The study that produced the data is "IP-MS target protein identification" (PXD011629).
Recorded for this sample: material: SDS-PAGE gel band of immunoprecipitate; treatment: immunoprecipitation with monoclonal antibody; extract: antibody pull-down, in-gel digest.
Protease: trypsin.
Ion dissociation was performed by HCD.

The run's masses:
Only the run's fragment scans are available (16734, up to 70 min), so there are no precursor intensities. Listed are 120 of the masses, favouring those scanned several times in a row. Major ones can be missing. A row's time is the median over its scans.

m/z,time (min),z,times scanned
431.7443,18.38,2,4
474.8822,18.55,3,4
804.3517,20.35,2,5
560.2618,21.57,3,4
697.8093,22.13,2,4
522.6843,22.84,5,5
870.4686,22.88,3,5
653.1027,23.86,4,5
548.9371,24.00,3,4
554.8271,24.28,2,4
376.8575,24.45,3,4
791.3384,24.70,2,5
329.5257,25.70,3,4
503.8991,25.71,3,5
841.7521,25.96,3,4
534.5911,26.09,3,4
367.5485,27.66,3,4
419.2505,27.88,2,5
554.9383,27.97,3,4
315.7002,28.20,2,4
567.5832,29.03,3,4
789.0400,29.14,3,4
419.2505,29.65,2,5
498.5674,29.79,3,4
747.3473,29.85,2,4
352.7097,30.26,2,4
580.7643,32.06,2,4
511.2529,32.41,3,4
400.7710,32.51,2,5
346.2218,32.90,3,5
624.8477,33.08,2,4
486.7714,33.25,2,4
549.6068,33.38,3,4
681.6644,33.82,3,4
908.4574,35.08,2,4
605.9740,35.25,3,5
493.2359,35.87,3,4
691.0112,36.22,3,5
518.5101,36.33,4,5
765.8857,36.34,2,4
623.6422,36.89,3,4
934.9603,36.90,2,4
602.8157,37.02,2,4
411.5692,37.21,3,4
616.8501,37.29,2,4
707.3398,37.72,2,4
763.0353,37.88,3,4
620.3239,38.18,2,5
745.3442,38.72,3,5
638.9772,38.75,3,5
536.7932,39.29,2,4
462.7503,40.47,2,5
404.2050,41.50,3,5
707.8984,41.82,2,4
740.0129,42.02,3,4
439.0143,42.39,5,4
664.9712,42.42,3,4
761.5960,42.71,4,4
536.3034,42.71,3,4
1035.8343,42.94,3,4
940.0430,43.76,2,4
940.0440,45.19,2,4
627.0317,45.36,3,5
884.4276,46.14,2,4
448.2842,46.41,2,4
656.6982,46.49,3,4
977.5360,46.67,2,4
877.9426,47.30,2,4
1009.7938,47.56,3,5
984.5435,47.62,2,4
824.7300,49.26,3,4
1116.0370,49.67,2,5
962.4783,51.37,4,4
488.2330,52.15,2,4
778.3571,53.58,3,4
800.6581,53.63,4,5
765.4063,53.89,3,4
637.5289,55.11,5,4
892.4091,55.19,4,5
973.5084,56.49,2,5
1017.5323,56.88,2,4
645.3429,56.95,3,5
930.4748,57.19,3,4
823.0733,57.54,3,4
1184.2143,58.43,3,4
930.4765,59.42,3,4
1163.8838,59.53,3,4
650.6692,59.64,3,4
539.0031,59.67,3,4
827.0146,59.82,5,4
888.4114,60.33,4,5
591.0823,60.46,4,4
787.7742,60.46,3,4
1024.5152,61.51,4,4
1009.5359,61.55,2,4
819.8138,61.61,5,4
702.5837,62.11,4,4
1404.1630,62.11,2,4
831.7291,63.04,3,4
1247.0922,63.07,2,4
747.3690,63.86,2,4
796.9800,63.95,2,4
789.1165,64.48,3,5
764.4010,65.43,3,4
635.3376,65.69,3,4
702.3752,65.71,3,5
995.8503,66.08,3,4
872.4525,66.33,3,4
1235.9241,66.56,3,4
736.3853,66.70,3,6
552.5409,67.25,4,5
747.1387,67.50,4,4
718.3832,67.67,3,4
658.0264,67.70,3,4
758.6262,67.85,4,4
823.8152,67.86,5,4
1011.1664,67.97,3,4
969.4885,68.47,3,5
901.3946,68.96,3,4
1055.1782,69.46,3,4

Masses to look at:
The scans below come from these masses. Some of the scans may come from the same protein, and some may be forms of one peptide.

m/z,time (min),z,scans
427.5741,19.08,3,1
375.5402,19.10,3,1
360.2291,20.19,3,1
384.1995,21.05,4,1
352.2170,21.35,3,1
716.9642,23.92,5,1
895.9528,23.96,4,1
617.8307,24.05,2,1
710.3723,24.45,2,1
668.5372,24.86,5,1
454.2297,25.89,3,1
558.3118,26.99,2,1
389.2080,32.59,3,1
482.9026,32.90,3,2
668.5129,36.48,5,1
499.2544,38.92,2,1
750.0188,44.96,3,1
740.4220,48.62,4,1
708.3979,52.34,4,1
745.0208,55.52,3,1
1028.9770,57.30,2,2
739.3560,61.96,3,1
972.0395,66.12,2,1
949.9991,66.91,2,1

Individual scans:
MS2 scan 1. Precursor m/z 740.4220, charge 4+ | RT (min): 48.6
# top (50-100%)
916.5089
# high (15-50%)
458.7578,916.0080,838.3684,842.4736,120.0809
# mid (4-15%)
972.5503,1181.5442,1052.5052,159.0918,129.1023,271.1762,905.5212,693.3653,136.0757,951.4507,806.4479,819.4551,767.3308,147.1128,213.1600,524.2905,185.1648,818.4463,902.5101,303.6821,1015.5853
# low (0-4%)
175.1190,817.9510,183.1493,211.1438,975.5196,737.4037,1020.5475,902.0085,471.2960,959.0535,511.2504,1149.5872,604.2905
Assigned peaks: 120.0809 -> immonium F, 129.1023 -> y1-H2O, 147.1128 -> y1, 183.1493 -> int(PI-CO), 185.1648 -> int(LV-CO), 211.1438 -> int(PI), 213.1600 -> int(LV), 458.7578 -> y8++, 471.2960 -> int(PIFL), 524.2905 -> b14+++, 693.3653 -> b6, 737.4037 -> b13++, 806.4479 -> b7, 819.4551 -> y7, 842.4736 -> b15++, 905.5212 -> b8, 916.0080 -> b16++, 916.5089 -> y8, 972.5503 -> b17++, 1015.5853 -> y9, 1020.5475 -> b9, 1149.5872 -> b10
Interpretation: KGEHQILVDEKPVPIFLVPTENSIKK (confident)
Protein: E3 ubiquitin-protein ligase DTX3L (DTX3L, Q8TDB6, Homo sapiens)

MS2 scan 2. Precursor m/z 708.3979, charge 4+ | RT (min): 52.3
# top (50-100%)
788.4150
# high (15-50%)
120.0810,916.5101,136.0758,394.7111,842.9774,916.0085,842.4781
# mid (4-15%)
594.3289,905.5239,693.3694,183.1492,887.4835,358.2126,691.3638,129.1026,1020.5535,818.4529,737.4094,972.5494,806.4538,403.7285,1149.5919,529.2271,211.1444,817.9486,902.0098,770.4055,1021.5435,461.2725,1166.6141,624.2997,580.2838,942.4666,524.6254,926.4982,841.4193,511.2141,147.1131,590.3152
Relative to scan 1, this peptide measures about 128.10 Da lighter. The peaks in common include scan 1's b8, b9, b10, b13++, b15++, b16++, b17++ and y1. Moved by the same mass, divided by the ion's charge: that scan's y7 to 691.3638 (y6 here), y8 to 788.4150 (y7 here), y8++ to 394.7111 (y7++ here), y9 to 887.4835 (y8 here).
Assigned peaks: 120.0810 -> immonium F, 129.1026 -> y1-H2O, 147.1131 -> y1, 183.1492 -> int(PI-CO), 211.1444 -> int(PI), 358.2126 -> int(PIF), 394.7111 -> y7++, 403.7285 -> b7++, 461.2725 -> y4, 529.2271 -> int(PTENS), 580.2838 -> b5, 590.3152 -> y5, 691.3638 -> y6, 693.3694 -> b6, 737.4094 -> b13++, 770.4055 -> y7-H2O, 788.4150 -> y7, 806.4538 -> b7, 842.4781 -> b15++, 842.9774 -> b15++ iso1, 887.4835 -> y8, 905.5239 -> b8, 916.0085 -> b16++, 916.5101 -> b16++ iso1, 972.5494 -> b17++, 1020.5535 -> b9, 1149.5919 -> b10
Interpretation: KGEHQILVDEKPVPIFLVPTENSIK (confident)
Protein: E3 ubiquitin-protein ligase DTX3L (DTX3L, Q8TDB6, Homo sapiens)

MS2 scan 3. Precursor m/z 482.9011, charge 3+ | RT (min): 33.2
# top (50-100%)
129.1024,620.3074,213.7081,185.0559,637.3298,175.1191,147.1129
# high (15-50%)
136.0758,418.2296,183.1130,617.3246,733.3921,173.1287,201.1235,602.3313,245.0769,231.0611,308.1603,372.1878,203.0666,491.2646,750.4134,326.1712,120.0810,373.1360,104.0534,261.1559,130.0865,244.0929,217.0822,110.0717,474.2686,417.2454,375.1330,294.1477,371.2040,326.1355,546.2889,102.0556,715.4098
Assigned peaks: 102.0556 -> a1, 104.0534 -> immonium M, 129.1024 -> y1-H2O, 130.0865 -> y1-NH3, 147.1129 -> y1, 201.1235 -> a2, 261.1559 -> y2, 326.1355 -> b3-H2O, 371.2040 -> y3-H2O, 372.1878 -> y3-NH3, 373.1360 -> int(DEQ), 602.3313 -> y5, 715.4098 -> y6
Interpretation: EVDEQMLNVQNK (fairly confident)
Protein: Tubulin beta chain (TUBB, P07437, Homo sapiens) (or a close relative)

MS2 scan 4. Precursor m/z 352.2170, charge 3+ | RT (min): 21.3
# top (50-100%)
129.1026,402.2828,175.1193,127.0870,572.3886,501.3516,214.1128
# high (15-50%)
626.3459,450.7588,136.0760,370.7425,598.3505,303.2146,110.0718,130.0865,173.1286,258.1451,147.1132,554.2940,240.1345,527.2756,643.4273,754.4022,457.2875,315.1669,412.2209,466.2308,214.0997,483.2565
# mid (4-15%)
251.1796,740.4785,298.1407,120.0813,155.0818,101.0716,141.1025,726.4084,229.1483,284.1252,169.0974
Assigned peaks: 141.1025 -> int(PA-CO), 169.0974 -> int(PA), 175.1193 -> y1, 240.1345 -> int(PAA), 251.1796 -> y4++, 284.1252 -> int(ADP), 298.1407 -> b3-NH3, 303.2146 -> y2, 315.1669 -> b3, 370.7425 -> y7++, 402.2828 -> y3, 412.2209 -> b4, 466.2308 -> b5-NH3, 483.2565 -> b5, 501.3516 -> y4, 554.2940 -> b6, 572.3886 -> y5, 643.4273 -> y6, 740.4785 -> y7
Interpretation: KADPAAVVKR (confident)
Protein: Actin filament-associated protein 1 (AFAP1, Q8N556, Homo sapiens)

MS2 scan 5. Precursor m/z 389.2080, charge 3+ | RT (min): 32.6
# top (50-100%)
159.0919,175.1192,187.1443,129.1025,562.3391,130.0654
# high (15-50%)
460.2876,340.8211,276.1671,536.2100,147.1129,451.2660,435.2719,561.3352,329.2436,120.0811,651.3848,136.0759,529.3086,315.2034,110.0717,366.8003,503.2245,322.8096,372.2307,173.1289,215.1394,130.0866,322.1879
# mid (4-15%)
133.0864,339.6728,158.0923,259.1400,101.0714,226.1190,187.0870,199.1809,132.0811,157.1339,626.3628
Assigned peaks: 136.0759 -> immonium Y, 158.0923 -> y1-NH3, 159.0919 -> immonium W, 175.1192 -> y1, 226.1190 -> b2-NH3, 259.1400 -> y2-NH3, 276.1671 -> y2, 372.2307 -> y3-NH3, 460.2876 -> y4, 503.2245 -> b4-NH3
Interpretation: KNYNWAITR (fairly confident)
Protein: Small ribosomal subunit protein mS26 (MRPS26, Q9BYN8, Homo sapiens)

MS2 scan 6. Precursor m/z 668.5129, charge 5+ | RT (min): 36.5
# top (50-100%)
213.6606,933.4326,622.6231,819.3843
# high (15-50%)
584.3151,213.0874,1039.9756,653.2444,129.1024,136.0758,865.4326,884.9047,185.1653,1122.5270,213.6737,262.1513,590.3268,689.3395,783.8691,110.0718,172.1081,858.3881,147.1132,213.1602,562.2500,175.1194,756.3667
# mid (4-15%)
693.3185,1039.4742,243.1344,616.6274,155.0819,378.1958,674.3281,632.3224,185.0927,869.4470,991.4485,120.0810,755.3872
Assigned peaks: -
Interpretation: no peptide assigned

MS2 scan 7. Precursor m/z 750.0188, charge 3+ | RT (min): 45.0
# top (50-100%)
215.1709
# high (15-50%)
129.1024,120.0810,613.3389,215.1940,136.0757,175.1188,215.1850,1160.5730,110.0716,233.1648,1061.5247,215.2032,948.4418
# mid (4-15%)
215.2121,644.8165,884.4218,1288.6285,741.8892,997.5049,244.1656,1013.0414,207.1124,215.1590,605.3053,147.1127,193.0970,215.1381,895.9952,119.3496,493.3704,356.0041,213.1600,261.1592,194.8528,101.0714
Assigned peaks: 110.0716 -> immonium H, 120.0810 -> immonium F, 129.1024 -> y1-H2O, 136.0757 -> immonium Y, 147.1127 -> y1, 233.1648 -> a2, 261.1592 -> b2, 605.3053 -> y5, 948.4418 -> y8, 1061.5247 -> y9
Interpretation: LFAANYM[Oxidation]M[Oxidation]NVIEVDSAHYK (fairly confident)
Protein: E3 ubiquitin-protein ligase DTX3L (DTX3L, Q8TDB6, Homo sapiens)

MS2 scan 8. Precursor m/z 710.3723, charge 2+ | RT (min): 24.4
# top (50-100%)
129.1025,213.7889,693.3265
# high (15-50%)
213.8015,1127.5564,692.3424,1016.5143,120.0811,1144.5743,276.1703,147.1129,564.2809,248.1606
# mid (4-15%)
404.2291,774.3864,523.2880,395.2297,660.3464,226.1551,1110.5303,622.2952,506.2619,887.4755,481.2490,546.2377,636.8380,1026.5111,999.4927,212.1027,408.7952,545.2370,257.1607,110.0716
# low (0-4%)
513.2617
Assigned peaks: 110.0716 -> immonium H, 120.0811 -> immonium F, 129.1025 -> y1-H2O, 147.1129 -> y1, 248.1606 -> y2, 257.1607 -> int(KQ), 276.1703 -> b2, 395.2297 -> y3, 404.2291 -> b3, 506.2619 -> y4-NH3, 513.2617 -> b8++, 523.2880 -> y4, 564.2809 -> y9-NH3++, 636.8380 -> y10++, 660.3464 -> y5, 774.3864 -> y6, 887.4755 -> y7, 999.4927 -> y8-NH3, 1016.5143 -> y8, 1127.5564 -> y9-NH3, 1144.5743 -> y9
Interpretation: FKQELNHQFTK (confident)
Protein: E3 ubiquitin-protein ligase DTX3L (DTX3L, Q8TDB6, Homo sapiens)

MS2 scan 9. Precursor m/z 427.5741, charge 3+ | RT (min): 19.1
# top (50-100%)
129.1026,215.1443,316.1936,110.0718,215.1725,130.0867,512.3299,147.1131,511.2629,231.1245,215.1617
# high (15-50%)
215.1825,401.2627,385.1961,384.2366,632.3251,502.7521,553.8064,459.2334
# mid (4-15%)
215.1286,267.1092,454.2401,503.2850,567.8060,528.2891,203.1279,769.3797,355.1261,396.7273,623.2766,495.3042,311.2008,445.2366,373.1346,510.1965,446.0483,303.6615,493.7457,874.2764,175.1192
Assigned peaks: 110.0718 -> immonium H, 129.1026 -> y1-H2O, 130.0867 -> y1-NH3, 147.1131 -> y1, 267.1092 -> int(HE), 316.1936 -> b5-H2O++, 355.1261 -> int(EEN-H2O), 373.1346 -> int(EEN), 384.2366 -> b3, 385.1961 -> y6++, 445.2366 -> b7-H2O++, 454.2401 -> b7++, 495.3042 -> b4-NH3, 502.7521 -> b8-NH3++, 503.2850 -> y4, 510.1965 -> int(HEEN), 511.2629 -> b8++, 512.3299 -> b4, 553.8064 -> y9-H2O++, 567.8060 -> b9++, 632.3251 -> y5, 769.3797 -> y6
Interpretation: RLNKHEENLK (confident)
Protein: Large ribosomal subunit protein uL29 (RPL35, P42766, Homo sapiens)

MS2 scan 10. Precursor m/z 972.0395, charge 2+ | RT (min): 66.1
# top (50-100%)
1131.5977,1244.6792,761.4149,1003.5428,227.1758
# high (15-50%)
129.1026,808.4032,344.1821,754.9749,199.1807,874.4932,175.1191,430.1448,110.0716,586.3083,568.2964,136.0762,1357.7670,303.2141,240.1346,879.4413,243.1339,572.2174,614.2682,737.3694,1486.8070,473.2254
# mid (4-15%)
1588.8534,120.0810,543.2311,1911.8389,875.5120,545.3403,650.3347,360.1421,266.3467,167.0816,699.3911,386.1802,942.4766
Assigned peaks: 175.1191 -> y1, 199.1807 -> a2, 227.1758 -> b2, 243.1339 -> int(LE), 303.2141 -> y2, 344.1821 -> int(LET), 360.1421 -> int(ETE), 473.2254 -> int(LETE), 545.3403 -> y4, 568.2964 -> b5-H2O, 586.3083 -> b5, 699.3911 -> b6, 761.4149 -> y6, 874.4932 -> y7, 1003.5428 -> y8, 1131.5977 -> y9, 1244.6792 -> y10, 1357.7670 -> y11, 1486.8070 -> y12
Interpretation: LLETELLQEISEIEKR (confident)
Protein: E3 ubiquitin-protein ligase DTX3L (DTX3L, Q8TDB6, Homo sapiens)

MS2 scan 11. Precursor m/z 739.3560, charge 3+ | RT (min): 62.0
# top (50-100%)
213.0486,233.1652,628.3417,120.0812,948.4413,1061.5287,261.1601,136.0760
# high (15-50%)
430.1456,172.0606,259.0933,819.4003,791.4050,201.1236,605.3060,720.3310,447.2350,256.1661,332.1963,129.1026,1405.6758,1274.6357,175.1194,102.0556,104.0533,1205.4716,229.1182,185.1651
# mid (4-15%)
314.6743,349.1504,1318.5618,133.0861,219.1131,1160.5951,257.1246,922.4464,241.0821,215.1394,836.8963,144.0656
Compared with scan 7, this peptide measures about 31.99 Da lighter. Shared peaks include that scan's b2, y5, y8 and y9.
Assigned peaks: 102.0556 -> immonium E, 104.0533 -> immonium M, 120.0812 -> immonium F, 129.1026 -> y1-H2O, 136.0760 -> immonium Y, 201.1236 -> int(EV-CO), 219.1131 -> int(FA), 229.1182 -> int(EV), 233.1652 -> a2, 257.1246 -> int(AAN), 261.1601 -> b2, 332.1963 -> b3, 349.1504 -> int(ANY), 447.2350 -> y3, 605.3060 -> y5, 720.3310 -> y6, 819.4003 -> y7, 948.4413 -> y8, 1061.5287 -> y9, 1160.5951 -> y10, 1274.6357 -> y11, 1405.6758 -> y12
Interpretation: LFAANYMMNVIEVDSAHYK (confident)
Protein: E3 ubiquitin-protein ligase DTX3L (DTX3L, Q8TDB6, Homo sapiens)

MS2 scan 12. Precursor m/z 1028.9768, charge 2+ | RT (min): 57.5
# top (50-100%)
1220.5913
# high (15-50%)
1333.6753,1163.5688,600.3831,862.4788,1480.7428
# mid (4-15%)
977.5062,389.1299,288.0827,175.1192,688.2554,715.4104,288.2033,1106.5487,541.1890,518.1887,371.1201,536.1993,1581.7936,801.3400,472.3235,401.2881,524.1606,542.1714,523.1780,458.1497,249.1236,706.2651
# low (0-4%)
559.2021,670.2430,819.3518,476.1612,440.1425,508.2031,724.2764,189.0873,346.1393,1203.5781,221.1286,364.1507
Assigned peaks: 175.1192 -> y1, 189.0873 -> b2, 221.1286 -> int(TF-CO), 249.1236 -> int(TF), 288.2033 -> y2, 346.1393 -> int(DTF-H2O), 364.1507 -> int(DTF), 401.2881 -> y3, 458.1497 -> b5-NH3, 472.3235 -> y4, 559.2021 -> b6-NH3, 600.3831 -> y5, 706.2651 -> b7-NH3, 715.4104 -> y6, 819.3518 -> b8-NH3, 862.4788 -> y7, 977.5062 -> y8, 1106.5487 -> y9, 1163.5688 -> y10, 1220.5913 -> y11, 1333.6753 -> y12, 1480.7428 -> y13, 1581.7936 -> y14
Interpretation: STNGDTFLGGEDFDQALLR picked at isotope +1 (fairly confident)
Protein: Stress-70 protein, mitochondrial (HSPA9, P38646, Homo sapiens)

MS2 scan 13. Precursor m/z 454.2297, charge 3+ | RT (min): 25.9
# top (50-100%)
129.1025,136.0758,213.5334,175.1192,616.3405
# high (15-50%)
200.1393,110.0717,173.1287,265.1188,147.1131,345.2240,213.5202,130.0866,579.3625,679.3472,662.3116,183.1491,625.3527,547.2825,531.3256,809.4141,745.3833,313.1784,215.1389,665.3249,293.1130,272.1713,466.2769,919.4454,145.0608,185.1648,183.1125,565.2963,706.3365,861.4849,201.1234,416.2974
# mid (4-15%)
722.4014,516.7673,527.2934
Assigned peaks: 145.0608 -> b2, 175.1192 -> y1, 345.2240 -> y3, 516.7673 -> y9++, 547.2825 -> y5, 565.2963 -> y10++, 662.3116 -> y6, 919.4454 -> y8
Interpretation: SGSPLEKDSDGLR (confident)
Protein: Eukaryotic translation initiation factor 4E transporter (EIF4ENIF1, Q9NRA8, Homo sapiens)

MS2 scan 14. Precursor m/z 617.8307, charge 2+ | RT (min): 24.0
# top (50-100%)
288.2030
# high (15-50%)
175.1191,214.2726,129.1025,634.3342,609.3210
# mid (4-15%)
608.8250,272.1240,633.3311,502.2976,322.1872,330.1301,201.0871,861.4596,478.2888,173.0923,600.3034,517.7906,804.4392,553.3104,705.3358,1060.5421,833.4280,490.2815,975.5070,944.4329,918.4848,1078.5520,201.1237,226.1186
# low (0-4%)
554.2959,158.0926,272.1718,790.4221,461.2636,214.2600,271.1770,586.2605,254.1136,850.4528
Assigned peaks: 158.0926 -> y1-NH3, 173.0923 -> a2, 175.1191 -> y1, 201.0871 -> b2, 254.1136 -> b3-H2O, 272.1240 -> b3, 461.2636 -> y3-NH3, 478.2888 -> y3, 517.7906 -> y8++, 553.3104 -> y9++, 608.8250 -> p-H2O++, 609.3210 -> p-NH3++, 705.3358 -> y5-NH3, 833.4280 -> y6-NH3, 850.4528 -> y6, 1060.5421 -> b9
Interpretation: EAALKEDFRR (confident)
Protein: SUN domain-containing protein 2 (SUN2, Q9UH99, Homo sapiens)

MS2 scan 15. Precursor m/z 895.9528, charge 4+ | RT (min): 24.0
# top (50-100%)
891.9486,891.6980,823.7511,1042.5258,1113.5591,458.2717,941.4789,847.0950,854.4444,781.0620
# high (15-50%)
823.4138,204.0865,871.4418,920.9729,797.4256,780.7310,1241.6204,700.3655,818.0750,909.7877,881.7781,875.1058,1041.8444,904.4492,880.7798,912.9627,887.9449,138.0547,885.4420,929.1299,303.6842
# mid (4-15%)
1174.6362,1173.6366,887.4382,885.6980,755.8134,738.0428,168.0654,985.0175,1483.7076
Assigned peaks: 458.2717 -> y4, 700.3655 -> y6, 738.0428 -> b21+++, 780.7310 -> b22+++, 781.0620 -> b22+++ iso1, 797.4256 -> y7, 823.4138 -> b23+++, 823.7511 -> b23+++ iso1, 847.0950 -> b24+++, 854.4444 -> y8, 880.7798 -> b25+++, 891.6980 -> p-NH3++++, 891.9486 -> p-NH3++++ iso1, 909.7877 -> b26+++, 920.9729 -> b18++, 941.4789 -> y9, 985.0175 -> b19++, 1041.8444 -> b30+++, 1042.5258 -> y10, 1113.5591 -> y11, 1241.6204 -> y12, 1483.7076 -> y14
Interpretation: SRGPPRPRPAPAVGEAEDKENQQATSGPNQPSVR (fairly confident)
Protein: Y-box-binding protein 3 (YBX3, P16989, Homo sapiens)

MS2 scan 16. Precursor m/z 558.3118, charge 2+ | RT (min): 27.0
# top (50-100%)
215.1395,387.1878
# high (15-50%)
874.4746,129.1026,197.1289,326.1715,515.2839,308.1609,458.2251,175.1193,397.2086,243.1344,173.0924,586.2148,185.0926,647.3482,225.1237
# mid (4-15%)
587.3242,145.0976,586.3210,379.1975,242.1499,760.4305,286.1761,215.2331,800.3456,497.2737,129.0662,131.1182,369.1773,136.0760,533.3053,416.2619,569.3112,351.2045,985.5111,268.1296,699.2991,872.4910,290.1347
Assigned peaks: 175.1193 -> y1, 225.1237 -> b2-NH3, 242.1499 -> b2, 533.3053 -> y5, 647.3482 -> y6, 760.4305 -> y7, 874.4746 -> y8, 985.5111 -> y9-NH3
Interpretation: IQNLNASTVR (confident)
Protein: F-box/WD repeat-containing protein 5 (FBXW5, Q969U6, Homo sapiens)

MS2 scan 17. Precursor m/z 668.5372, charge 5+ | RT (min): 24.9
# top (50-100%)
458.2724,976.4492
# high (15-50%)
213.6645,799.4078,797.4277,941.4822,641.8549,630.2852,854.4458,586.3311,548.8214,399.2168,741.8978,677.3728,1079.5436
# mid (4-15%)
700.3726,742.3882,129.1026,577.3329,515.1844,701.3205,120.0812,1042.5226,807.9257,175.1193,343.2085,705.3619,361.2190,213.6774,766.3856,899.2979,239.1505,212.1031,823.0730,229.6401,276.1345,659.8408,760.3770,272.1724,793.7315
Assigned peaks: 175.1193 -> y1, 212.1031 -> int(PN), 229.6401 -> y4++, 343.2085 -> y3-H2O, 361.2190 -> y3, 399.2168 -> y7++, 458.2724 -> y4, 548.8214 -> b11++, 577.3329 -> b12++, 586.3311 -> y5, 641.8549 -> b13++, 677.3728 -> b14++, 700.3726 -> y6, 741.8978 -> b15++, 797.4277 -> y7, 799.4078 -> b16++, 854.4458 -> y8, 941.4822 -> y9, 1042.5226 -> y10
Interpretation: GPPRPRPAPAVGEAEDKENQQATSGPNQPSVR picked at isotope +1 (leaning); else GPPRPRPAPAVGEAEDKEN[Deamidated]QQATSGPNQPSVR (doubtful)
The 1 Da shift has two readings: isotope or deamidation.
Protein: Y-box-binding protein 3 (YBX3, P16989, Homo sapiens)

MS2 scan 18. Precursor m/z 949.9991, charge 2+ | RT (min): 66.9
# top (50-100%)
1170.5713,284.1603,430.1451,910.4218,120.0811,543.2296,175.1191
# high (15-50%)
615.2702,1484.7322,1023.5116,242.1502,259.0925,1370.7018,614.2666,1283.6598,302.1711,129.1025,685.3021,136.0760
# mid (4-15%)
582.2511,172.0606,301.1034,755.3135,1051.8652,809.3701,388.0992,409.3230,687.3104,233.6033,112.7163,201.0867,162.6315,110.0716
Assigned peaks: 120.0811 -> immonium F, 136.0760 -> immonium Y, 175.1191 -> y1, 284.1603 -> b3-H2O, 302.1711 -> b3, 582.2511 -> y4, 809.3701 -> y6, 910.4218 -> y7, 1023.5116 -> y8, 1170.5713 -> y9, 1283.6598 -> y10, 1370.7018 -> y11, 1484.7322 -> y12
Interpretation: STLINSLFLTNLYEDR (confident)
Protein: Septin-1 (SEPTIN1, Q8WYJ6, Homo sapiens)

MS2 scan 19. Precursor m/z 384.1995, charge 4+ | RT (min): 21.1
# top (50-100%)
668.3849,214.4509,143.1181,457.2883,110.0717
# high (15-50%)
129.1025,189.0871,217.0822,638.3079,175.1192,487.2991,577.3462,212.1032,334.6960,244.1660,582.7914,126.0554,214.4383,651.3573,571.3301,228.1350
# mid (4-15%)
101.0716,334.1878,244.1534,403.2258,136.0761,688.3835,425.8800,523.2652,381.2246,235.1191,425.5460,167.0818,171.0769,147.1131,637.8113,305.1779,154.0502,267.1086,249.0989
Assigned peaks: 101.0716 -> a2, 110.0717 -> immonium H, 175.1192 -> y1, 212.1032 -> int(PN), 235.1191 -> int(HP), 249.0989 -> int(EH-H2O), 267.1086 -> int(EH), 334.6960 -> y6++, 403.2258 -> y7++, 457.2883 -> y4, 523.2652 -> y9-H2O++, 571.3301 -> y5, 582.7914 -> y10++, 637.8113 -> y11-H2O++, 638.3079 -> y11-NH3++, 651.3573 -> y6-NH3, 668.3849 -> y6
Interpretation: AGIQTEEHPNPGKR (fairly confident)
Protein: E3 ubiquitin-protein ligase DTX3L (DTX3L, Q8TDB6, Homo sapiens)

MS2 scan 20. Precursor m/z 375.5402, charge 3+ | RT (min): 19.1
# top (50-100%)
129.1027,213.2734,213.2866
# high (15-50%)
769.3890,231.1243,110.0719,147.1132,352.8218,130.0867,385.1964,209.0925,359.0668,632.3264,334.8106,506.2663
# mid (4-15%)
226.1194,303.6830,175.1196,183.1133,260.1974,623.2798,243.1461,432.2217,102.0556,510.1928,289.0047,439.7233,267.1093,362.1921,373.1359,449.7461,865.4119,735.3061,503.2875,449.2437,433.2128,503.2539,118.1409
Compared with scan 9, the neutral mass is about 156.10 Da lighter. Recurring here: scan 9's y1, y4, y5, y6 and y6++. Moved by the same mass, divided by the ion's charge: that scan's b8++ to 433.2128 (b7++ here).
Assigned peaks: 102.0556 -> immonium E, 110.0719 -> immonium H, 129.1027 -> y1-H2O, 130.0867 -> y1-NH3, 147.1132 -> y1, 260.1974 -> y2, 373.1359 -> int(EEN), 385.1964 -> y6++, 433.2128 -> b7++, 449.2437 -> y7++, 449.7461 -> y7++ iso1, 503.2875 -> y4, 506.2663 -> y8++, 510.1928 -> int(HEEN), 632.3264 -> y5, 769.3890 -> y6, 865.4119 -> b7
Interpretation: LNKHEENLK (confident)
Protein: Large ribosomal subunit protein uL29 (RPL35, P42766, Homo sapiens)

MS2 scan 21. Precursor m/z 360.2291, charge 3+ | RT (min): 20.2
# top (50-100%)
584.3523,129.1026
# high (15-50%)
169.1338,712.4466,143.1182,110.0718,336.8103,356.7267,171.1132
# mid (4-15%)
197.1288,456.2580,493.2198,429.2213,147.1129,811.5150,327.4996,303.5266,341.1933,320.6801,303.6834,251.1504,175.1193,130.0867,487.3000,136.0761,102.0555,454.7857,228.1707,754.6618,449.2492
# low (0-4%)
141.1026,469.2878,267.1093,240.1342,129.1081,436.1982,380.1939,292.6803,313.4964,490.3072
Assigned peaks: 129.1026 -> y1-H2O, 130.0867 -> y1-NH3, 143.1182 -> a2, 147.1129 -> y1, 169.1338 -> int(PV-CO), 171.1132 -> b2, 197.1288 -> int(PV), 228.1707 -> int(VK), 292.6803 -> y5++, 303.5266 -> y8+++, 341.1933 -> int(PSR), 356.7267 -> y6++, 454.7857 -> y8++, 469.2878 -> y4-H2O, 487.3000 -> y4, 490.3072 -> y9++, 584.3523 -> y5, 712.4466 -> y6, 811.5150 -> y7
Interpretation: VAPVKPSRPK (confident)
Protein: Capping protein-inhibiting regulator of actin dynamics (CRACD, Q6ZU35, Homo sapiens)

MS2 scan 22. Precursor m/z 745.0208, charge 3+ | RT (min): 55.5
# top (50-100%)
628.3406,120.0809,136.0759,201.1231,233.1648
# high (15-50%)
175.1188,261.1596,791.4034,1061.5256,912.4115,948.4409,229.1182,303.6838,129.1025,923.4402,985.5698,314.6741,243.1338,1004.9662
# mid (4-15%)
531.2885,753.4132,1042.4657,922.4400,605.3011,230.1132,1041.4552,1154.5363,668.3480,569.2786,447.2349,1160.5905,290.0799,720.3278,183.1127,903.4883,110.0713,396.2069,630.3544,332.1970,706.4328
Assigned peaks: 110.0713 -> immonium H, 120.0809 -> immonium F, 129.1025 -> y1-H2O, 136.0759 -> immonium Y, 233.1648 -> a2, 261.1596 -> b2, 332.1970 -> b3, 447.2349 -> y3, 605.3011 -> y5, 720.3278 -> y6, 948.4409 -> y8, 1061.5256 -> y9, 1160.5905 -> y10
Interpretation: LFAANYM[Oxidation]MNVIEVDSAHYK picked at isotope +1 (tentative); else LFAANYMM[Oxidation]NVIEVDSAHYK picked at isotope +1 (tentative)
Same sequence; the site is what is uncertain.
Protein: E3 ubiquitin-protein ligase DTX3L (DTX3L, Q8TDB6, Homo sapiens)

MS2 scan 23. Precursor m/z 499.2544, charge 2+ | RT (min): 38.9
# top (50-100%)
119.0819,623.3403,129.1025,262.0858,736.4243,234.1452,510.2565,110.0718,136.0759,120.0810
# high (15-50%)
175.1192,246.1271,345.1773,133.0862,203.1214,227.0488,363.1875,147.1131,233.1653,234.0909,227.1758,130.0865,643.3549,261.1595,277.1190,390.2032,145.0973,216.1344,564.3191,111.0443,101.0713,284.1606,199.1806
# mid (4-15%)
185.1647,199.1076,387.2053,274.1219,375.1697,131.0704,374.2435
Assigned peaks: 120.0810 -> immonium F, 129.1025 -> y1-H2O, 130.0865 -> y1-NH3, 147.1131 -> y1, 199.1806 -> int(IL-CO), 216.1344 -> y2-H2O, 227.1758 -> int(IL), 233.1653 -> int(LF-CO), 234.0909 -> a2, 234.1452 -> y2, 246.1271 -> int(C[Carbamidomethyl]I-CO), 261.1595 -> int(LF), 262.0858 -> b2, 274.1219 -> int(C[Carbamidomethyl]I), 277.1190 -> int(FE), 345.1773 -> y3-H2O, 363.1875 -> y3, 374.2435 -> int(ILF), 375.1697 -> b3, 387.2053 -> int(C[Carbamidomethyl]IL), 390.2032 -> int(LFE), 510.2565 -> y4, 623.3403 -> y5, 736.4243 -> y6
Interpretation: TC[Carbamidomethyl]ILFESK (confident)
Protein: E3 ubiquitin-protein ligase DTX3L (DTX3L, Q8TDB6, Homo sapiens)

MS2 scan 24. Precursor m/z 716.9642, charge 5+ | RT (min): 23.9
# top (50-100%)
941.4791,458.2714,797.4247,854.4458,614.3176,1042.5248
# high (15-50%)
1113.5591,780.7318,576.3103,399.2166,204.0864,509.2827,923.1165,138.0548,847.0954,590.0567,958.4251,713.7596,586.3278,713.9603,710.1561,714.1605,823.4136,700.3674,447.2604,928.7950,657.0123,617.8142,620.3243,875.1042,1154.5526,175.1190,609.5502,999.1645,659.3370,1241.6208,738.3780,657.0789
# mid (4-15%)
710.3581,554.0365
Same neutral mass as scan 15, at another charge and at about the same time. Recurring here: scan 15's y4, y6, y7, y8, y9, y10, y11 and y12.
Assigned peaks: 175.1190 -> y1, 399.2166 -> y7++, 447.2604 -> b13+++, 458.2714 -> y4, 509.2827 -> b15+++, 586.3278 -> y5, 614.3176 -> b18+++, 657.0123 -> b19+++, 700.3674 -> y6, 780.7318 -> b22+++, 797.4247 -> y7, 823.4136 -> b23+++, 847.0954 -> b24+++, 854.4458 -> y8, 928.7950 -> b27+++, 941.4791 -> y9, 999.1645 -> b29+++, 1042.5248 -> y10, 1113.5591 -> y11, 1241.6208 -> y12
Interpretation: SRGPPRPRPAPAVGEAEDKENQQATSGPNQPSVR (fairly confident)
Protein: Y-box-binding protein 3 (YBX3, P16989, Homo sapiens)

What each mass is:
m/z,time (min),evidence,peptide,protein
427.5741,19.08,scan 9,RLNKHEENLK,RPL35
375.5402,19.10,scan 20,LNKHEENLK,RPL35
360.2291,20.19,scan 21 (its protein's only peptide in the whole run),VAPVKPSRPK,CRACD (rests on one peptide)
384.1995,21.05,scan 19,AGIQTEEHPNPGKR,DTX3L
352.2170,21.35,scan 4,KADPAAVVKR,AFAP1
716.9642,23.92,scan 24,SRGPPRPRPAPAVGEAEDKENQQATSGPNQPSVR,YBX3
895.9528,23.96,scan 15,SRGPPRPRPAPAVGEAEDKENQQATSGPNQPSVR,YBX3
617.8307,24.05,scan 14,EAALKEDFRR,SUN2
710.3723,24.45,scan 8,FKQELNHQFTK,DTX3L
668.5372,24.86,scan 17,GPPRPRPAPAVGEAEDKENQQATSGPNQPSVR picked at isotope +1 (uncertain),YBX3
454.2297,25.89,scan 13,SGSPLEKDSDGLR,EIF4ENIF1
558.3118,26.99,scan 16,IQNLNASTVR,FBXW5
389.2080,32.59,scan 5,KNYNWAITR,MRPS26
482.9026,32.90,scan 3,EVDEQMLNVQNK,TUBB (or a close relative)
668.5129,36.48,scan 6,unlabelled,-
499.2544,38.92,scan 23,TC[Carbamidomethyl]ILFESK,DTX3L
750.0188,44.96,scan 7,LFAANYM[Oxidation]M[Oxidation]NVIEVDSAHYK,DTX3L
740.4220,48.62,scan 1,KGEHQILVDEKPVPIFLVPTENSIKK,DTX3L
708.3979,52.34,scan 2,KGEHQILVDEKPVPIFLVPTENSIK,DTX3L
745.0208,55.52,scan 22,LFAANYM[Oxidation]MNVIEVDSAHYK picked at isotope +1 (site uncertain),DTX3L
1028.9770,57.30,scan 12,STNGDTFLGGEDFDQALLR picked at isotope +1,HSPA9
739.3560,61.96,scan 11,LFAANYMMNVIEVDSAHYK,DTX3L
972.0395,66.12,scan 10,LLETELLQEISEIEKR,DTX3L
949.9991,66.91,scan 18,STLINSLFLTNLYEDR,SEPTIN1

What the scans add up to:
- Scans 1, 2, 7, 8, 10, 11, 19, 22 and 23: 7 peptides of E3 ubiquitin-protein ligase DTX3L (DTX3L, Q8TDB6, Homo sapiens). These scans cover residues 70-95, 321-331, 368-402, 416-423 and 641-654 of its 740 residues.
- Scans 9 and 20: 2 peptides of Large ribosomal subunit protein uL29 (RPL35, P42766, Homo sapiens). These scans cover residues 94-103 of its 123 residues.
- Scans 15, 17 and 24: 2 peptides of Y-box-binding protein 3 (YBX3, P16989, Homo sapiens). These scans cover residues 293-326 of its 372 residues.